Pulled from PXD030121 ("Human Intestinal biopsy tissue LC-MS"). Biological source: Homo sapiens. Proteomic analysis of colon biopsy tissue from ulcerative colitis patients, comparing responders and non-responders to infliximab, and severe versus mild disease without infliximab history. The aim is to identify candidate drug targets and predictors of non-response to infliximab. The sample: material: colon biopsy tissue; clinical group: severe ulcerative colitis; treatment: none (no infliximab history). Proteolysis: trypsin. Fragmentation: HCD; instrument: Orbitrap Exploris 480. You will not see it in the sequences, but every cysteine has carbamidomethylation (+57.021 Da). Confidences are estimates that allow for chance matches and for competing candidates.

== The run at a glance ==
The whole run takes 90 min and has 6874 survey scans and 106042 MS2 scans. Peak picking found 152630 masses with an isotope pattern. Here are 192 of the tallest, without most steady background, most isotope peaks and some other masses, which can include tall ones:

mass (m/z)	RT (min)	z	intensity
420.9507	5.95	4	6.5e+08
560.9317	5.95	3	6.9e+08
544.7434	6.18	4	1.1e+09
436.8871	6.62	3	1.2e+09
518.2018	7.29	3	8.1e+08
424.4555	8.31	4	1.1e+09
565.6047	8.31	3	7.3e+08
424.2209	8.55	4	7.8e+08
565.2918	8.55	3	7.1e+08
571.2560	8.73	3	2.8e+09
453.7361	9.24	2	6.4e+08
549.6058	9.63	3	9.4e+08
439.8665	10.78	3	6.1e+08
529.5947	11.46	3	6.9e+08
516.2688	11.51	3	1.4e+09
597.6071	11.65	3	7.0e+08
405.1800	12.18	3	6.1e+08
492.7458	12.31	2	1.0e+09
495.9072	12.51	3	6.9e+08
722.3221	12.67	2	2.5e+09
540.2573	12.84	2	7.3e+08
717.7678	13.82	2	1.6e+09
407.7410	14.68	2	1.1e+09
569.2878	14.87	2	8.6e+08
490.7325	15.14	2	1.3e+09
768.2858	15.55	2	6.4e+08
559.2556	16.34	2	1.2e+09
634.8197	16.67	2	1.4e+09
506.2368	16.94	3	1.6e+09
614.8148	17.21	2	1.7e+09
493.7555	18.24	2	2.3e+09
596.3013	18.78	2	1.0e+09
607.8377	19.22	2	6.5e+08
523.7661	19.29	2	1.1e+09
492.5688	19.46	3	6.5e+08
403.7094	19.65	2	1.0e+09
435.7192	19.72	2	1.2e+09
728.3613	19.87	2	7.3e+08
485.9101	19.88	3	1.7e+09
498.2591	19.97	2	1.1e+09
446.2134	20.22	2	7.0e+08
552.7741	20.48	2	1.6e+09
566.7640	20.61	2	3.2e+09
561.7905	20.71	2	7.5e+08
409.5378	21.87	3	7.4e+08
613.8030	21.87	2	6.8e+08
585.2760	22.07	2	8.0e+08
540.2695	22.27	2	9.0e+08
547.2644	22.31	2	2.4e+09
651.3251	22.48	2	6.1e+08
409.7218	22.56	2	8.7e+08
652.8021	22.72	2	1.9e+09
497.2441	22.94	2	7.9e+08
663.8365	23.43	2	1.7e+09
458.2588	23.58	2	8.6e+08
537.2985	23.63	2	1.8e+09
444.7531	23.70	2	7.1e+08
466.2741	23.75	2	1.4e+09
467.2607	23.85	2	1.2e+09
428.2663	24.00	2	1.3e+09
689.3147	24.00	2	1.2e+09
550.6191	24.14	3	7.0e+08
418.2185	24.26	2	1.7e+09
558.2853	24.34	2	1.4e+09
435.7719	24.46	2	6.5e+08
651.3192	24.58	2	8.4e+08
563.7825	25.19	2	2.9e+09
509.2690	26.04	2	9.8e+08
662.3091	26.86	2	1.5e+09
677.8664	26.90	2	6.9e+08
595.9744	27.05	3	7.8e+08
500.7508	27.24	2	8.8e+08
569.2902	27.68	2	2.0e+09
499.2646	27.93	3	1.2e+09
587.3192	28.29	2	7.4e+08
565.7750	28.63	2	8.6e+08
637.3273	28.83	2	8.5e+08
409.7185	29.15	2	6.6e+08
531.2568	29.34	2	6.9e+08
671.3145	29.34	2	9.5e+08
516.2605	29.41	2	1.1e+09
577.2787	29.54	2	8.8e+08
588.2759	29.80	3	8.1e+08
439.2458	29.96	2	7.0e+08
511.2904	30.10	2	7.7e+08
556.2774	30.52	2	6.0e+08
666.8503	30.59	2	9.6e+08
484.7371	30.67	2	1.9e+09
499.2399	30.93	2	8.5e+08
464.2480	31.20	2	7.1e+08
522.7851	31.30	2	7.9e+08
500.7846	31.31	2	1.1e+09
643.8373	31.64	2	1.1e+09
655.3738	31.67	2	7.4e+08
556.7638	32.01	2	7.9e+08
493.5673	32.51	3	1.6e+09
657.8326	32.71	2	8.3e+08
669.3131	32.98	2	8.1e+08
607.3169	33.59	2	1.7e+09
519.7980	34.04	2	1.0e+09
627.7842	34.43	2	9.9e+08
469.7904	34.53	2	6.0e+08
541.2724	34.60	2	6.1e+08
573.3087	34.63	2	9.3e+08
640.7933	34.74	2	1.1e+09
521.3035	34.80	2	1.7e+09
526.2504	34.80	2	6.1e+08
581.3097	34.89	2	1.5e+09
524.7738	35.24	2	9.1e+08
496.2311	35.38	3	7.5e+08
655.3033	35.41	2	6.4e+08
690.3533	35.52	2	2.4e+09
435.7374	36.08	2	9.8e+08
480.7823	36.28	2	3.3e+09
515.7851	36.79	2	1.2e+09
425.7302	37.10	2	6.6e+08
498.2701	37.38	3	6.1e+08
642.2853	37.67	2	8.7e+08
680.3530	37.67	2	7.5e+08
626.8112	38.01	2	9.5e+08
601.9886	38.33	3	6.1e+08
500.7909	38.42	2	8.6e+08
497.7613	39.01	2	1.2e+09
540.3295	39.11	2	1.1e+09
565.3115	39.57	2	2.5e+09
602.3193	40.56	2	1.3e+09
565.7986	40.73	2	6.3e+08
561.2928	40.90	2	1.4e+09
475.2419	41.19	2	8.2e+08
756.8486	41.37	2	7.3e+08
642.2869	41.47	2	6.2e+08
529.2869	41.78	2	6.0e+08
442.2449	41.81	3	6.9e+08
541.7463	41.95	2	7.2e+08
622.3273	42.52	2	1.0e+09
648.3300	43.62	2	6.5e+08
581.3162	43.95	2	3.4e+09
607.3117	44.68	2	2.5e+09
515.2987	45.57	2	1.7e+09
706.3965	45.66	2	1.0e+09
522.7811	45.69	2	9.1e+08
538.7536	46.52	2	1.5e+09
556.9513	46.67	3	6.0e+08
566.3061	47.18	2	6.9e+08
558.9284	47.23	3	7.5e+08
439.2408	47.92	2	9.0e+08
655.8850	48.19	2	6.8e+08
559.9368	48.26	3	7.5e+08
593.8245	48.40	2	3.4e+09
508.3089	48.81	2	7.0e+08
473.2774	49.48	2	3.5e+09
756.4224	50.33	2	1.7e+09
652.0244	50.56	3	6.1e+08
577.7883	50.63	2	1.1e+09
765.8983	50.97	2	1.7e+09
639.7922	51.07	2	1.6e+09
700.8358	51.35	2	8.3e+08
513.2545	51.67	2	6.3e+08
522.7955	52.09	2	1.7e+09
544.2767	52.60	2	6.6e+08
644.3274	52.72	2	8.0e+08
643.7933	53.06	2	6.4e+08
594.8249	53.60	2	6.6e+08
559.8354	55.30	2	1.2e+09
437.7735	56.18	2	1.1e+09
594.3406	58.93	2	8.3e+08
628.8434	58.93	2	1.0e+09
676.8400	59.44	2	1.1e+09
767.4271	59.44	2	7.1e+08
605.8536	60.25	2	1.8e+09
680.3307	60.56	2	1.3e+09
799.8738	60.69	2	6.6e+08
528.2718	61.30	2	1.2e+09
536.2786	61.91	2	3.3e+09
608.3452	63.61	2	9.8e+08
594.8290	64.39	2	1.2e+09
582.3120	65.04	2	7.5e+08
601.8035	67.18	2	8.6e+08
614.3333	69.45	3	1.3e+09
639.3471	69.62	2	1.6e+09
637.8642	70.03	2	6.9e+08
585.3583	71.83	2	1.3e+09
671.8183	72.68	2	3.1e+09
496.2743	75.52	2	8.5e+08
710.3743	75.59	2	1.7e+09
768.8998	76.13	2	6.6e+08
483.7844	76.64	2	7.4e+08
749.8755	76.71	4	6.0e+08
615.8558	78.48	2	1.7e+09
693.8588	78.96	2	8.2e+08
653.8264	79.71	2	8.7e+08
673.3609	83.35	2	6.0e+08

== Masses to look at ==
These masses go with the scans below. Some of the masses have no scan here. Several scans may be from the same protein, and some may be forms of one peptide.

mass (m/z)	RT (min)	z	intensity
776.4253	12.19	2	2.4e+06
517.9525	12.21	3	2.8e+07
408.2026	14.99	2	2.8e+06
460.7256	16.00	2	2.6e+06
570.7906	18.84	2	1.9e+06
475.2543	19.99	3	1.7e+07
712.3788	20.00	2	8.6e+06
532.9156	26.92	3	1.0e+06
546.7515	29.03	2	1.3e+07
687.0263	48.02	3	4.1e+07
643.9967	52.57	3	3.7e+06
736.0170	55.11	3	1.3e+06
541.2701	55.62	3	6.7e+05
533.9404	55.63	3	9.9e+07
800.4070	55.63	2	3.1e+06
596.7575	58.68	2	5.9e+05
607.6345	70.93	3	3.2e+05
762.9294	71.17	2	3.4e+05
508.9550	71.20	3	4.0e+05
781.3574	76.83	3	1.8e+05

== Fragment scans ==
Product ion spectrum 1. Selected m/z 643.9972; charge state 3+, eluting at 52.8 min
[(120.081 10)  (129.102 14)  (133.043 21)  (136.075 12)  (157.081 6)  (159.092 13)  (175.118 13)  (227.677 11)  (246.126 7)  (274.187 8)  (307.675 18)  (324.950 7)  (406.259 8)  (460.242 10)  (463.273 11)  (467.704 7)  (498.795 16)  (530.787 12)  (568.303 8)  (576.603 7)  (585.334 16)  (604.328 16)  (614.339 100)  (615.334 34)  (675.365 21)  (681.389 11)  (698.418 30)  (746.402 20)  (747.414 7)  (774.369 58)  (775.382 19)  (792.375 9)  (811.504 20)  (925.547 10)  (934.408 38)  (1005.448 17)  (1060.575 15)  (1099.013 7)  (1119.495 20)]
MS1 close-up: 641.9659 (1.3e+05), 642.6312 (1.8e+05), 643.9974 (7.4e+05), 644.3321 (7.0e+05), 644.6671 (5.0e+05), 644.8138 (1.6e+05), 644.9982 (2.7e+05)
Interpretation: KGDK[+43.0058]ILLNACCPGWVR
Estimated probability: 85%
Fragment annotation: 133.043 = immonium C(cam); 159.092 = immonium W; 175.118 = y1; 274.187 = y2; 307.675 = y5^2; 406.259 = b7^2; 463.273 = b8^2; 467.704 = y7^2; 498.795 = b9^2; 568.303 = b5-17; 585.334 = b5; 614.339 = y5; 681.389 = b6-17; 698.418 = b6; 774.369 = y6; 811.504 = b7; 925.547 = b8; 934.408 = y7; 1005.448 = y8; 1119.495 = y9

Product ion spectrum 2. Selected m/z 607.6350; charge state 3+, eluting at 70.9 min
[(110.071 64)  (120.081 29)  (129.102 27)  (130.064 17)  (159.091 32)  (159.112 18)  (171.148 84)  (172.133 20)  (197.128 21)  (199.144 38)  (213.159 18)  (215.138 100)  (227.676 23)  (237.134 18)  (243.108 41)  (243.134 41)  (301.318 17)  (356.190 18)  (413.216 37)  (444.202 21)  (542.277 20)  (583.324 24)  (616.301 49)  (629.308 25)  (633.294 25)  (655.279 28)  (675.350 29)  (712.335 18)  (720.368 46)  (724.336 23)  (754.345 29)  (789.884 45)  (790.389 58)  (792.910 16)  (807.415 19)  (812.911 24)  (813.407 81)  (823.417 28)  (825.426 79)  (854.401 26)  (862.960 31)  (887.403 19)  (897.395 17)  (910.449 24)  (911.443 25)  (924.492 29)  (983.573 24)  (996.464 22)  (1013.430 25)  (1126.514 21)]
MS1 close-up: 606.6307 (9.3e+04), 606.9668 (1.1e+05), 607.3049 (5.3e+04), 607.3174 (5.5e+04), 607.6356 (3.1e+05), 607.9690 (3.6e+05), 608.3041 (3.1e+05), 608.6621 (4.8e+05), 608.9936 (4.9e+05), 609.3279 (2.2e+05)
Interpretation: LETETHWVPVSWLHS
Estimated probability: 99%
Fragment annotation: 110.071 = immonium H; 159.091 = immonium W; 215.138 = a2; 243.108 = y2; 243.134 = b2; 356.190 = y3; 413.216 = y7^2; 542.277 = y4; 583.324 = int(PVSWL); 629.308 = y5; 789.884 = y13^2; 790.389 = y13^2 iso1; 807.415 = y7-18; 825.426 = y7; 854.401 = y14^2; 897.395 = b7; 924.492 = y8; 996.464 = b8

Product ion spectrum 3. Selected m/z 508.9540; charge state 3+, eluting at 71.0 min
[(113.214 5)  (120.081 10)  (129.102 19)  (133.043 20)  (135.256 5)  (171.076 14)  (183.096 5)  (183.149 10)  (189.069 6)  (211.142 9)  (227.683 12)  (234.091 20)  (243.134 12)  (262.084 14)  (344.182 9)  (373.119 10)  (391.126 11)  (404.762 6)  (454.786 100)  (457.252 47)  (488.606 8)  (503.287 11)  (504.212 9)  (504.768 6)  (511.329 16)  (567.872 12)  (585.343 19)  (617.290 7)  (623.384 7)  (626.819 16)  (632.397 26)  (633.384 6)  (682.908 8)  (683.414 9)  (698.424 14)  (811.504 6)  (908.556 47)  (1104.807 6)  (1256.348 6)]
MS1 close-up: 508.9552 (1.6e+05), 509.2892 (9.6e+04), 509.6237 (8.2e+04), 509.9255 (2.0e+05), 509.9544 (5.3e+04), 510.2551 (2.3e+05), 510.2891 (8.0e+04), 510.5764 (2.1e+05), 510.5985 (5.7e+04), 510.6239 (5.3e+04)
Interpretation: CTELLPLIKPQGR
Estimated probability: 99%
Fragment annotation: 133.043 = a1; 183.149 = int(LP-28); 211.142 = int(LP); 234.091 = a2; 243.134 = int(EL); 262.084 = b2; 344.182 = int(TEL); 373.119 = b3-18; 391.126 = b3; 454.786 = y8^2; 457.252 = y4; 503.287 = precursor-17^3; 504.212 = b4; 511.329 = y9^2; 567.872 = y10^2; 585.343 = y5; 617.290 = b5; 623.384 = y11-18^2; 632.397 = y11^2; 682.908 = y12^2; 683.414 = y12^2 iso1; 698.424 = y6; 811.504 = y7; 908.556 = y8

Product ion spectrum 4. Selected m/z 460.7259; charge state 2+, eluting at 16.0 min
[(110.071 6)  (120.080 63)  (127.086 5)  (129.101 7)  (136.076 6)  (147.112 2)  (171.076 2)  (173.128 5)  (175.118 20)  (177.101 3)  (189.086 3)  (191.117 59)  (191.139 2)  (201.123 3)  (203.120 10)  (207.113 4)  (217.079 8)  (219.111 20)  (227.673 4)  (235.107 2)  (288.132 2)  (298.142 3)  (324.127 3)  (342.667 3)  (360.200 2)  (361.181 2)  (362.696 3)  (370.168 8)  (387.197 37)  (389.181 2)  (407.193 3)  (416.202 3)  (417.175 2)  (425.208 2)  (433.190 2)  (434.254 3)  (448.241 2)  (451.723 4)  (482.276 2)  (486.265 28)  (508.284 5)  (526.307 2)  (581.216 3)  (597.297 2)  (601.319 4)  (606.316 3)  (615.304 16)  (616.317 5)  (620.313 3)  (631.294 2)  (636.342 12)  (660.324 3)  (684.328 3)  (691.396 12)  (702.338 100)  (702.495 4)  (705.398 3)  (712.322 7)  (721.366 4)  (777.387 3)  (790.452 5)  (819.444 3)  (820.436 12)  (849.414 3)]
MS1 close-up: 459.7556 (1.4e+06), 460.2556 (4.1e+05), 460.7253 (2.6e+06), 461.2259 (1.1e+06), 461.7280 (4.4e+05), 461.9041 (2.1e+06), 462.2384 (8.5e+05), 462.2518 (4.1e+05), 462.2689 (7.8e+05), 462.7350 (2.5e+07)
Interpretation: AFSEVPDR
Estimated probability: 99%
Fragment annotation: 120.080 = immonium F; 175.118 = y1; 189.086 = int(SE-28); 191.117 = a2; 207.113 = int(FS-28); 217.079 = int(SE); 219.111 = b2; 235.107 = int(FS); 288.132 = b3-18; 342.667 = y6-18^2; 370.168 = y3-17; 387.197 = y3; 416.202 = y7-18^2; 417.175 = b4-18; 425.208 = y7^2; 451.723 = precursor-18^2; 486.265 = y4; 597.297 = y5-18; 615.304 = y5; 684.328 = y6-18; 702.338 = y6; 849.414 = y7

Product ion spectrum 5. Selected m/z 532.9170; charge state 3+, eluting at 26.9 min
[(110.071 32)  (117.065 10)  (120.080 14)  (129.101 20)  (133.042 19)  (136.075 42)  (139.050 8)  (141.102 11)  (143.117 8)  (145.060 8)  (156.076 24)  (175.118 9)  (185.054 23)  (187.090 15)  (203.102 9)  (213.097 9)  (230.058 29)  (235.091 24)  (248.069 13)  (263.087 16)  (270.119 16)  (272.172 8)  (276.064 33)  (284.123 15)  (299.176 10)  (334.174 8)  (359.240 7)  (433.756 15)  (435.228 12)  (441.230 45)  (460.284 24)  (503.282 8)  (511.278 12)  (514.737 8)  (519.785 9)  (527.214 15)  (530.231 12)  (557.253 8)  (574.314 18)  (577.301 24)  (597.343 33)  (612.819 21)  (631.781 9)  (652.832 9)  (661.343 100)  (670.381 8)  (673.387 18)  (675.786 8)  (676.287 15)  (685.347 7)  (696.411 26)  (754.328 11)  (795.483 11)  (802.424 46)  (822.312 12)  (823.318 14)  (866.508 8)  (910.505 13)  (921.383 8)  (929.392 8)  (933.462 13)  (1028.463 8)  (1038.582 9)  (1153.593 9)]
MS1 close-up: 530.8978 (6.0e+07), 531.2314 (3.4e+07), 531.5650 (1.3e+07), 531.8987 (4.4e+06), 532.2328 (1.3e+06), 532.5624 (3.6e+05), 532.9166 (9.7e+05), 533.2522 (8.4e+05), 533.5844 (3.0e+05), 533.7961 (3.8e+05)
Interpretation: CDPADQDVVHTALR
Estimated probability: 99%
Fragment annotation: 110.071 = immonium H; 133.042 = a1; 175.118 = y1; 248.069 = a2; 276.064 = b2; 284.123 = int(DPA); 299.176 = y5^2; 359.240 = y3; 441.230 = y12^3; 460.284 = y4; 511.278 = y9-17^2; 519.785 = y9^2; 577.301 = y10^2; 597.343 = y5; 612.819 = y11^2; 652.832 = y12-17^2; 661.343 = y12^2; 696.411 = y6; 795.483 = y7; 910.505 = y8; 1038.582 = y9; 1153.593 = y10
Probable co-eluting peptide: MMEVAAADVK [z=2] - 263.087 = b2; 503.282 = y5; 574.314 = y6; 673.387 = y7; 802.424 = y8

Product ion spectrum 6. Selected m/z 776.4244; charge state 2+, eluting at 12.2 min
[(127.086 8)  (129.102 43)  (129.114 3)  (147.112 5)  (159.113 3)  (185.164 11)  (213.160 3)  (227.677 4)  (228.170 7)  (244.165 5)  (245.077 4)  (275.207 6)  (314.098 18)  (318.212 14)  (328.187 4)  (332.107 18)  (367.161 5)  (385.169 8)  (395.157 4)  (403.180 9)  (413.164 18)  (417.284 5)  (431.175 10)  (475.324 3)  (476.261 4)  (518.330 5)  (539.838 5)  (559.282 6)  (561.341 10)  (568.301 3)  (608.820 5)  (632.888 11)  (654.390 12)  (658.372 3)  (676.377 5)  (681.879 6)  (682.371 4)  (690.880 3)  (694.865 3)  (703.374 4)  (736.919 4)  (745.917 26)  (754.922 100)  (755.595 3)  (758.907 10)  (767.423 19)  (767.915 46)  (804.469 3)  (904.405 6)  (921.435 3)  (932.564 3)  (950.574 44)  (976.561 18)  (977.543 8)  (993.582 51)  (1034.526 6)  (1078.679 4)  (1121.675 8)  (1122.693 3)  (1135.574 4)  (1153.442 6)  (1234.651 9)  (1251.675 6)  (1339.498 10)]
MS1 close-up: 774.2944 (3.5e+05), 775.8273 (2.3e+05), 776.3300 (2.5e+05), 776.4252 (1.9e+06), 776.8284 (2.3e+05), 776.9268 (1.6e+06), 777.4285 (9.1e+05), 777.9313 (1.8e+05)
Interpretation: EDSVKPGAHLTVK[+43.0058]K
Estimated probability: 90%
Fragment annotation: 129.102 = y1-18; 147.112 = y1; 228.170 = int(VK); 245.077 = b2; 314.098 = b3-18; 318.212 = y2; 332.107 = b3; 403.180 = a4; 413.164 = b4-18; 417.284 = y3; 431.175 = b4; 476.261 = int(PGAHL); 518.330 = y4; 561.341 = y10^2; 608.820 = b12-18^2; 654.390 = y12^2; 694.865 = b13-17^2; 703.374 = b13^2; 767.423 = precursor-18^2; 767.915 = precursor-17^2; 904.405 = b9-17; 921.435 = b9; 976.561 = y9-17; 993.582 = y9; 1034.526 = b10; 1121.675 = y10; 1135.574 = b11; 1234.651 = b12

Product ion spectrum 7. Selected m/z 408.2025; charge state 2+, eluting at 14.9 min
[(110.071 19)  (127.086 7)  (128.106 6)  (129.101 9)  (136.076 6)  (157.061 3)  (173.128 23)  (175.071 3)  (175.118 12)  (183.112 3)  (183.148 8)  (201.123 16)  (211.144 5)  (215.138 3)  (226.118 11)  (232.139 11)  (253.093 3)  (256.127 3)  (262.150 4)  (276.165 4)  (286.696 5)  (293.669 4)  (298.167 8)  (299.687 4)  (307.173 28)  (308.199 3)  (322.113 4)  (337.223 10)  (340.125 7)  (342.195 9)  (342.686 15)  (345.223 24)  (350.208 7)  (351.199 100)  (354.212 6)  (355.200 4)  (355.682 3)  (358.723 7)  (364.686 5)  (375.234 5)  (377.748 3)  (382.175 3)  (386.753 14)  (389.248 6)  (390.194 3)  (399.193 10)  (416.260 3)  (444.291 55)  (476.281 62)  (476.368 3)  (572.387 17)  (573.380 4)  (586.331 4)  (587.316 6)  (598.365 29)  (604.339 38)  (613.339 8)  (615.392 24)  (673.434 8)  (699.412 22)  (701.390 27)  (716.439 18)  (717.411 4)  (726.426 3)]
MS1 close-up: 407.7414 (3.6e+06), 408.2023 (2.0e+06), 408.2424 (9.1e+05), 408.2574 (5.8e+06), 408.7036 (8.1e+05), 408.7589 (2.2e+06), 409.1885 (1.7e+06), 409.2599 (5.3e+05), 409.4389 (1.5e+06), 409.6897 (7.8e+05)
Interpretation: SDHSITR
Estimated probability: 95%
Fragment annotation: 110.071 = immonium H; 175.071 = a2; 175.118 = y1; 276.165 = y2; 298.167 = y5-18^2; 307.173 = y5^2; 322.113 = b3-18; 340.125 = b3; 355.682 = y6-18^2; 364.686 = y6^2; 389.248 = y3; 399.193 = precursor-18^2; 476.281 = y4; 613.339 = y5

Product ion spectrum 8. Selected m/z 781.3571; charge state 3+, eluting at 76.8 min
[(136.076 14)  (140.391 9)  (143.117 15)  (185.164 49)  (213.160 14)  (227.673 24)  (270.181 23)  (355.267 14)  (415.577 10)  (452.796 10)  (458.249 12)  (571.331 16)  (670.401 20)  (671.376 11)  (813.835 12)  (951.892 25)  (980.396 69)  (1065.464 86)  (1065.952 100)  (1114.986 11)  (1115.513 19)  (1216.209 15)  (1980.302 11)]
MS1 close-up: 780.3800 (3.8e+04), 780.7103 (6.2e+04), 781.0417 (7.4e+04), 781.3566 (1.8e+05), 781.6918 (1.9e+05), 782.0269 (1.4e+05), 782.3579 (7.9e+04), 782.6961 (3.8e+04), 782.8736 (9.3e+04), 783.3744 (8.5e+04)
Interpretation: IVGIGYNGMPNGCSDDVLPWR + a sodium ion in place of a proton (+21.982 Da) (site open)
Estimated probability: 40%
Fragment annotation: 136.076 = immonium Y; 185.164 = a2; 213.160 = b2; 270.181 = b3; 458.249 = y3; 571.331 = y4; 670.401 = y5; 951.892 = y16^2; 980.396 = y17^2; 1065.464 = y19^2; 1114.986 = y20^2

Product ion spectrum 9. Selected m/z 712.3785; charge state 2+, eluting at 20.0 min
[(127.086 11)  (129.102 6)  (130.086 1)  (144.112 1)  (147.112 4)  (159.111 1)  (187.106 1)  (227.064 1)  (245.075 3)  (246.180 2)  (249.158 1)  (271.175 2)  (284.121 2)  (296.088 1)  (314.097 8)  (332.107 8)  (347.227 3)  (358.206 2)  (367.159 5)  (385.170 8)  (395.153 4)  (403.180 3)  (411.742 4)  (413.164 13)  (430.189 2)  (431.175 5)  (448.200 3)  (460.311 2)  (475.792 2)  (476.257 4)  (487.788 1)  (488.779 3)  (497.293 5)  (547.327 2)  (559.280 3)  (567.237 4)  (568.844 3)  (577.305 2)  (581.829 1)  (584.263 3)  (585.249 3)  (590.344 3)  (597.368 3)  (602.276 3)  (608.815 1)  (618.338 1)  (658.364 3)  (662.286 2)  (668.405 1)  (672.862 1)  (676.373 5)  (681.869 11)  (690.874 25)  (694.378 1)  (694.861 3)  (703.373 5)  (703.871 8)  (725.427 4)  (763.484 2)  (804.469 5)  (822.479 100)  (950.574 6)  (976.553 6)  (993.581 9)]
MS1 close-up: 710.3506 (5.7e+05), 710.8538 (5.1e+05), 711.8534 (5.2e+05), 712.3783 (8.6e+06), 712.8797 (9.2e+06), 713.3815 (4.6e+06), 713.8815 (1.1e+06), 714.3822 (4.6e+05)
Against scan 6, the neutral mass is about 128.09 Da lighter. Shared peaks include scan 6's b2, b3, b4 and y1. Moved by the same mass, divided by the ion's charge: scan 6's y10 to 993.581 (y9 here), y10^2 to 497.293 (y9^2 here), y12^2 to 590.344 (y11^2 here).
Interpretation: EDSVK[+43.0058]PGAHLTVK
Estimated probability: 90%
Fragment annotation: 129.102 = y1-18; 130.086 = y1-17; 147.112 = y1; 159.111 = int(SV-28); 187.106 = int(SV); 227.064 = b2-18; 245.075 = b2; 246.180 = y2; 271.175 = int(VK[+43.0058]); 314.097 = b3-18; 332.107 = b3; 347.227 = y3; 358.206 = int(SVK[+43.0058]); 403.180 = a4; 411.742 = y8^2; 413.164 = b4-18; 431.175 = b4; 460.311 = y4; 476.257 = int(PGAHL); 488.779 = y9-17^2; 497.293 = y9^2; 577.305 = int(PGAHLT); 581.829 = y11-17^2; 584.263 = b5-18; 585.249 = b5-17; 590.344 = y11^2; 597.368 = y5; 602.276 = b5; 668.405 = y6; 703.373 = precursor-18^2; 703.871 = precursor-18^2 iso1; 725.427 = y7; 804.469 = y8-18; 822.479 = y8; 976.553 = y9-17; 993.581 = y9

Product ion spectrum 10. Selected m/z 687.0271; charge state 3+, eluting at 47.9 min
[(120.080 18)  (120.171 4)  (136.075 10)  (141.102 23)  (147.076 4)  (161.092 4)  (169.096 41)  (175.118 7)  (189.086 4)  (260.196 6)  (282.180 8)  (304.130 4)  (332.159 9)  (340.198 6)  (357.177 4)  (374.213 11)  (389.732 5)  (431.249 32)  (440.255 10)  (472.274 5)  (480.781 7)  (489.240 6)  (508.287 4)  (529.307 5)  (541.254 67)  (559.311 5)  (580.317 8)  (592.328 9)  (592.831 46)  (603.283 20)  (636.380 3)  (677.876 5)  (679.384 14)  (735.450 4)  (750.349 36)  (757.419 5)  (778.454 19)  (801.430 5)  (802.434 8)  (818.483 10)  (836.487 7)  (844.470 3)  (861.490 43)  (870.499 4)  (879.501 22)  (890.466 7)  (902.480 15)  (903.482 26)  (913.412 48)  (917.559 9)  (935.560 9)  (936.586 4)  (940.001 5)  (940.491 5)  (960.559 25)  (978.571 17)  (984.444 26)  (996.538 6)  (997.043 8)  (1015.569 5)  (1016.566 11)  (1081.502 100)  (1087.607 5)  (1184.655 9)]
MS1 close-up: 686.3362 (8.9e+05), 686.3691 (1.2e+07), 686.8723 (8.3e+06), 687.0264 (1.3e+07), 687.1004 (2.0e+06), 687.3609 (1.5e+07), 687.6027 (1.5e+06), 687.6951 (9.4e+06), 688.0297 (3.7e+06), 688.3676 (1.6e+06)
Interpretation: not identified
Seems to contain ions of: STPAITLESPDIK [z=2] - 189.086 = b2; 260.196 = y2; 357.177 = b4; 472.274 = y4; 559.311 = y5; 801.430 = y7; 902.480 = y8; 1015.569 = y9

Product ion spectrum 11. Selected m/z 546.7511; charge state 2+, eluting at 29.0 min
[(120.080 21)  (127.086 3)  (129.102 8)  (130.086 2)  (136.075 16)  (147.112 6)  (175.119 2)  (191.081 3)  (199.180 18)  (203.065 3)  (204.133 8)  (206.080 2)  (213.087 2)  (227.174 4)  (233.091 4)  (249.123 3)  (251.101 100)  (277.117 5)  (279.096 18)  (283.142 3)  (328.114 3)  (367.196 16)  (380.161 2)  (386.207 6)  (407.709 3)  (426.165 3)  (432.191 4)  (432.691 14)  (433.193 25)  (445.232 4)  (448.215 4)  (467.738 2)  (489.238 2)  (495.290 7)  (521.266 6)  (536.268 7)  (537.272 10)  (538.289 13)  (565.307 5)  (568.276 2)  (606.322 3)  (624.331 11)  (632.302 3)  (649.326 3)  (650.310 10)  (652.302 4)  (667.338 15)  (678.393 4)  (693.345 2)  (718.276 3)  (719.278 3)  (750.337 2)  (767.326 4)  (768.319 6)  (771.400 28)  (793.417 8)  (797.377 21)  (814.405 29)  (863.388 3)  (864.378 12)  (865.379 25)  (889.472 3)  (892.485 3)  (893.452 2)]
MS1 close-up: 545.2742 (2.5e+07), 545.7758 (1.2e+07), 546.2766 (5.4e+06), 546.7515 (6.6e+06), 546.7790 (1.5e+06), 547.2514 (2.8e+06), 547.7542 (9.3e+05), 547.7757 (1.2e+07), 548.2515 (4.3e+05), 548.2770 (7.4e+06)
Interpretation: DYFEK[+43.0058]YGK
Estimated probability: 90%
Fragment annotation: 120.080 = immonium F; 129.102 = y1-18; 130.086 = y1-17; 136.075 = immonium Y; 147.112 = y1; 204.133 = y2; 249.123 = int(FE-28); 251.101 = a2; 277.117 = int(FE); 279.096 = b2; 367.196 = y3; 407.709 = y6^2; 426.165 = b3; 448.215 = int(FEK[+43.0058]); 489.238 = y7^2; 521.266 = y4-17; 649.326 = y5-18; 650.310 = y5-17; 667.338 = y5; 797.377 = y6-17; 814.405 = y6

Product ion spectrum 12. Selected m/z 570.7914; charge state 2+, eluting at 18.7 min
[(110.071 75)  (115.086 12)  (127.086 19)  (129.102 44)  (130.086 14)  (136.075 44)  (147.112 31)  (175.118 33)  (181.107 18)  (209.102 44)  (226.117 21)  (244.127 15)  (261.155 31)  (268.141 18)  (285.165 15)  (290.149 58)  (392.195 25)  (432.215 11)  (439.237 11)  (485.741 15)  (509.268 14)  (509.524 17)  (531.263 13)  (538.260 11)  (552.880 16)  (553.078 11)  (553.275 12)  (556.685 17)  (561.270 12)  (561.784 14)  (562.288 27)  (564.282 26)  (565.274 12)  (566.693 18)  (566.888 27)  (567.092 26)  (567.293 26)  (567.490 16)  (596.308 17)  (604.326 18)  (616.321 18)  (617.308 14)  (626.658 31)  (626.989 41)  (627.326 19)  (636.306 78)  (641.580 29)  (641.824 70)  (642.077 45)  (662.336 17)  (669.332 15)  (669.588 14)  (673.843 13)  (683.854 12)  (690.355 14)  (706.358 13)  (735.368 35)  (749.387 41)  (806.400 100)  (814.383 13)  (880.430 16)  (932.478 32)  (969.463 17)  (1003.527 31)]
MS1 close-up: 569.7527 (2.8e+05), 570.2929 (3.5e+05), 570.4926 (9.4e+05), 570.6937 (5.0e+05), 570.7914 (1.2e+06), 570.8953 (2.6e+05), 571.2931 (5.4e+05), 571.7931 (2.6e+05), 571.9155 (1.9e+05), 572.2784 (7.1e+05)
Interpretation: HAELNAIMNK
Estimated probability: 99%
Fragment annotation: 110.071 = immonium H; 129.102 = y1-18; 130.086 = y1-17; 147.112 = y1; 181.107 = a2; 209.102 = b2; 244.127 = y2-17; 261.155 = y2; 392.195 = y3; 561.784 = precursor-18^2; 562.288 = precursor-17^2; 565.274 = b5; 636.306 = b6; 690.355 = y6; 749.387 = b7; 880.430 = b8; 932.478 = y8; 1003.527 = y9

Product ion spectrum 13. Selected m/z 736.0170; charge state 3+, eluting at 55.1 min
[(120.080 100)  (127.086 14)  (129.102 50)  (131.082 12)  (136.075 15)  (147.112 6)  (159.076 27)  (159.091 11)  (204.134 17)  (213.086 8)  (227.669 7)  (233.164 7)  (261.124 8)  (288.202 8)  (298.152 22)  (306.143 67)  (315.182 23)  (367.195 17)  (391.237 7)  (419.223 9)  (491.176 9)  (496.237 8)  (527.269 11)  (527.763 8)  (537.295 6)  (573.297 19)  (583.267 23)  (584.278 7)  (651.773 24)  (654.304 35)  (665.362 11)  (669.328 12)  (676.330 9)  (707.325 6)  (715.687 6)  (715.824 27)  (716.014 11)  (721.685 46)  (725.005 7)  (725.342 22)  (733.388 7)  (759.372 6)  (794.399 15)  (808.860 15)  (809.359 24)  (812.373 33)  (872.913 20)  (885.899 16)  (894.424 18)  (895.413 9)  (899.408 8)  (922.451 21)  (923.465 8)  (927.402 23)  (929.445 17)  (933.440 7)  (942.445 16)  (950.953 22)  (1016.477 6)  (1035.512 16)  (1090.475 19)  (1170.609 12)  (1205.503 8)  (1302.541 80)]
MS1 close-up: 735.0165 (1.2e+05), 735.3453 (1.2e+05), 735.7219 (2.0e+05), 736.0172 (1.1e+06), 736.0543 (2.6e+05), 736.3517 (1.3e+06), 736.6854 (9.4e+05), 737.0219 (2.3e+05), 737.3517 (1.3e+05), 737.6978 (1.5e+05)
Interpretation: TGFLK[+43.0058]WKPDYDSAASEYGK
Estimated probability: 90%
Fragment annotation: 120.080 = immonium F; 129.102 = y1-18; 131.082 = a2; 136.075 = immonium Y; 147.112 = y1; 159.076 = b2; 159.091 = immonium W; 204.134 = y2; 213.086 = int(PD); 306.143 = b3; 315.182 = int(WK); 367.195 = y3; 419.223 = b4; 491.176 = int(PDYD); 496.237 = y4; 573.297 = b5-17; 583.267 = y5; 651.773 = y12^2; 654.304 = y6; 707.325 = y7-18; 715.824 = y13^2; 725.342 = y7; 759.372 = b6-17; 808.860 = y14^2; 809.359 = y14^2 iso1; 812.373 = y8; 885.899 = y15-17^2; 894.424 = y15^2; 927.402 = y9; 942.445 = y16-17^2; 950.953 = y16^2; 1090.475 = y10; 1205.503 = y11; 1302.541 = y12

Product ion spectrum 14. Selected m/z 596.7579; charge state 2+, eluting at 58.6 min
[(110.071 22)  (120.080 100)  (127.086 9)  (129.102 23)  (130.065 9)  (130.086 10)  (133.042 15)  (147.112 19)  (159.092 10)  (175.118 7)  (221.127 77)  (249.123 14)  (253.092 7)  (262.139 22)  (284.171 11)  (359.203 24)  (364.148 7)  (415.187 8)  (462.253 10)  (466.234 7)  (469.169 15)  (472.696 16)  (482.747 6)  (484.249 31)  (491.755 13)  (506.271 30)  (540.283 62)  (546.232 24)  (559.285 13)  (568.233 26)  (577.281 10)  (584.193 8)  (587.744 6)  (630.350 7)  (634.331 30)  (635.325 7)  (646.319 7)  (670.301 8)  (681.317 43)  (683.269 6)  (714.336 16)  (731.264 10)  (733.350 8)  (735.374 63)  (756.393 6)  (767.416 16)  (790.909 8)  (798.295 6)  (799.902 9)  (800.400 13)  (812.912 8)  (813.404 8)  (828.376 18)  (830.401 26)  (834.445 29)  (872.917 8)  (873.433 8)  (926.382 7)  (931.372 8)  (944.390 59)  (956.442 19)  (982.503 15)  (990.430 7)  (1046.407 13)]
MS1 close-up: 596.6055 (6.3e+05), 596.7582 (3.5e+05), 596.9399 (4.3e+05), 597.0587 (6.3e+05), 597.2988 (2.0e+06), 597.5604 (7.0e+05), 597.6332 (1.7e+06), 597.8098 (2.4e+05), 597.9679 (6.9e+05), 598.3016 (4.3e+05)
Interpretation: TFDDHDTVDK
Estimated probability: 99%
Fragment annotation: 110.071 = immonium H; 120.080 = immonium F; 129.102 = y1-18; 130.086 = y1-17; 147.112 = y1; 221.127 = a2; 249.123 = b2; 262.139 = y2; 364.148 = b3; 415.187 = y7^2; 462.253 = y4; 469.169 = int(DHDT); 472.696 = y8^2; 546.232 = y9^2; 577.281 = y5; 587.744 = precursor-18^2; 714.336 = y6; 731.264 = b6; 926.382 = y8-18; 931.372 = b8; 944.390 = y8; 1046.407 = b9

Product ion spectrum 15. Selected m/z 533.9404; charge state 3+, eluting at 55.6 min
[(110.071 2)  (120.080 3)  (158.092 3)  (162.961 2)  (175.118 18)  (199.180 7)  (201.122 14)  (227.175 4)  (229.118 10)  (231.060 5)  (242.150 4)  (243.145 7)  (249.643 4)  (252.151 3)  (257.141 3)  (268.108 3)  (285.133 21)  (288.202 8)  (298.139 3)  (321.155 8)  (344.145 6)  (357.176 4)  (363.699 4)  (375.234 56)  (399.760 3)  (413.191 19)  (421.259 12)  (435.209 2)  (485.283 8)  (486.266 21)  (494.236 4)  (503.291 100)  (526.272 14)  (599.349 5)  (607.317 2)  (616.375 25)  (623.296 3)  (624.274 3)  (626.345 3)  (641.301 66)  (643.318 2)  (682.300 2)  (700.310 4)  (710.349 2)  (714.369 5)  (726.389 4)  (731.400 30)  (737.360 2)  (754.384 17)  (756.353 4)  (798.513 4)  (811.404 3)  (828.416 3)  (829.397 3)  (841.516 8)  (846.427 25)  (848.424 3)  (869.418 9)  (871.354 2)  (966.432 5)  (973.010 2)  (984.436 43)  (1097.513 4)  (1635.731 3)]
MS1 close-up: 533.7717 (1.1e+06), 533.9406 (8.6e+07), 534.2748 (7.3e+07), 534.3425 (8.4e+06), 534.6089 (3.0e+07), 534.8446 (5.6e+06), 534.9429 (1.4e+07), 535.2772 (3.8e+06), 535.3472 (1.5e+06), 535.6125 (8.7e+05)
Interpretation: FHQLDIDDLQSIR
Estimated probability: 99%
Fragment annotation: 110.071 = immonium H; 120.080 = immonium F; 158.092 = y1-17; 175.118 = y1; 201.122 = int(SI); 229.118 = int(LD); 231.060 = int(DD); 242.150 = int(QL); 243.145 = y4-18^2; 252.151 = y4^2; 257.141 = a2; 285.133 = b2; 288.202 = y2; 321.155 = b5^2; 344.145 = int(DID); 357.176 = int(QLD); 375.234 = y3; 413.191 = b3; 435.209 = b7^2; 485.283 = y4-18; 486.266 = y4-17; 494.236 = int(HQLD); 503.291 = y4; 526.272 = b4; 599.349 = y5-17; 616.375 = y5; 623.296 = b5-18; 624.274 = b5-17; 641.301 = b5; 714.369 = y6-17; 726.389 = a6; 731.400 = y6; 737.360 = b6-17; 754.384 = b6; 828.416 = y7-18; 829.397 = y7-17; 846.427 = y7; 869.418 = b7; 966.432 = b8-18; 984.436 = b8; 1097.513 = b9

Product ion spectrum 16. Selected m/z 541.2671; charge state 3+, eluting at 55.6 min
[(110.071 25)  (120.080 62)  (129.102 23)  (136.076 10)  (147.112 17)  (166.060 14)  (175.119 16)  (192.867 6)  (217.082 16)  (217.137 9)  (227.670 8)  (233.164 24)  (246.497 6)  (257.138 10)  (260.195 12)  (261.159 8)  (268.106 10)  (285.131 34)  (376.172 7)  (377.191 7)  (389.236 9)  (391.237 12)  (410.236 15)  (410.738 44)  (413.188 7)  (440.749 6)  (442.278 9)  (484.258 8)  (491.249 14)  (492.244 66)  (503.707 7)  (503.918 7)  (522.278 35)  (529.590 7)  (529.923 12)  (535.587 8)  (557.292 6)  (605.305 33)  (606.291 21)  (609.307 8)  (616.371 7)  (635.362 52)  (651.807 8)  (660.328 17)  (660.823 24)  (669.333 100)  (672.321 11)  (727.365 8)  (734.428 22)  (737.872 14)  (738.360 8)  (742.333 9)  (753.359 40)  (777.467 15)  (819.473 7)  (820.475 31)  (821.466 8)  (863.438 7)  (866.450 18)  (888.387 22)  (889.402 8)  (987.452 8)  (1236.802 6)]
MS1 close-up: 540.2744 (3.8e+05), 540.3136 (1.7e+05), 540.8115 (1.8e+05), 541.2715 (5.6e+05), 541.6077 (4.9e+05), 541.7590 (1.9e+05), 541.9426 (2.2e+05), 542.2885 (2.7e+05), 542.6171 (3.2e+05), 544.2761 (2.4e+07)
Against scan 15, the neutral mass is about 21.98 Da heavier. The peaks in common include that scan's b2, b3, y1 and y5.
Interpretation: FHQLDIDDLQSIR and a sodium ion in place of a proton (+21.982 Da), position not fixed by the fragments
Estimated probability: 90%
Fragment annotation: 110.071 = immonium H; 120.080 = immonium F; 175.119 = y1; 257.138 = a2; 285.131 = b2; 377.191 = y6^2; 413.188 = b3; 491.249 = y8^2; 492.244 = y12^3; 503.707 = b8^2; 535.587 = precursor-17^3; 605.305 = y10^2; 616.371 = y5; 660.328 = y11-18^2; 660.823 = y11-17^2; 669.333 = y11^2; 737.872 = y12^2

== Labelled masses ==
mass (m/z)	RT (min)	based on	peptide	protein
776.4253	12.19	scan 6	EDSVKPGAHLTVK[+43.0058]K	HNRNPA3
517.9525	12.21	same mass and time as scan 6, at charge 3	EDSVKPGAHLTVK[+43.0058]K	HNRNPA3
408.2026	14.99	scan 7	SDHSITR	DMBT1
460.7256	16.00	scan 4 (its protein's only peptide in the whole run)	AFSEVPDR	TMEM119 (rests on one peptide)
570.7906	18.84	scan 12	HAELNAIMNK	DCTD
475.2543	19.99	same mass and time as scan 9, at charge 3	EDSVK[+43.0058]PGAHLTVK	HNRNPA3
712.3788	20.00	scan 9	EDSVK[+43.0058]PGAHLTVK	HNRNPA3
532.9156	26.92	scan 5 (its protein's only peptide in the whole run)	CDPADQDVVHTALR	NUDT8 (rests on one peptide)
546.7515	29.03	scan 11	DYFEK[+43.0058]YGK	HNRNPA3
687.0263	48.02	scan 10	no label	-
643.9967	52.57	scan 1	KGDK[+43.0058]ILLNACCPGWVR	CBR1
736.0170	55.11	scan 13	TGFLK[+43.0058]WKPDYDSAASEYGK	NAPG
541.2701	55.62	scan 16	FHQLDIDDLQSIR with a sodium ion in place of a proton (+21.982 Da); the site is not settled	CBR1 (or a close relative)
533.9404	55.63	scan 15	FHQLDIDDLQSIR	CBR1 (or a close relative)
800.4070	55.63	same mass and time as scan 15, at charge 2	FHQLDIDDLQSIR	CBR1 (or a close relative)
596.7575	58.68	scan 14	TFDDHDTVDK	HNRNPA3
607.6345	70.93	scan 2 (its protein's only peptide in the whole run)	LETETHWVPVSWLHS	MPP7 (rests on one peptide)
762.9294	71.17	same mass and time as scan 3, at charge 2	CTELLPLIKPQGR	CBR1
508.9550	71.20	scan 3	CTELLPLIKPQGR	CBR1
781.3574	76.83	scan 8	IVGIGYNGMPNGCSDDVLPWR, carrying a sodium ion in place of a proton (+21.982 Da) at an undetermined site (only a guess)	DCTD, if the peptide is right

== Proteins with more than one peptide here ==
- Scans 1, 3, 15 and 16: 3 peptides of Carbonyl reductase [NADPH] 1 (CBR1, P16152). These scans cover residues 59-71, 122-134 and 217-232 of its 277 residues. 1 of the peptides could also come from a close relative.
- Scans 6, 9, 11 and 14: 4 peptides of Heterogeneous nuclear ribonucleoprotein A3 (HNRNPA3, P51991). These scans cover residues 114-127, 144-151 and 173-182 of its 378 residues.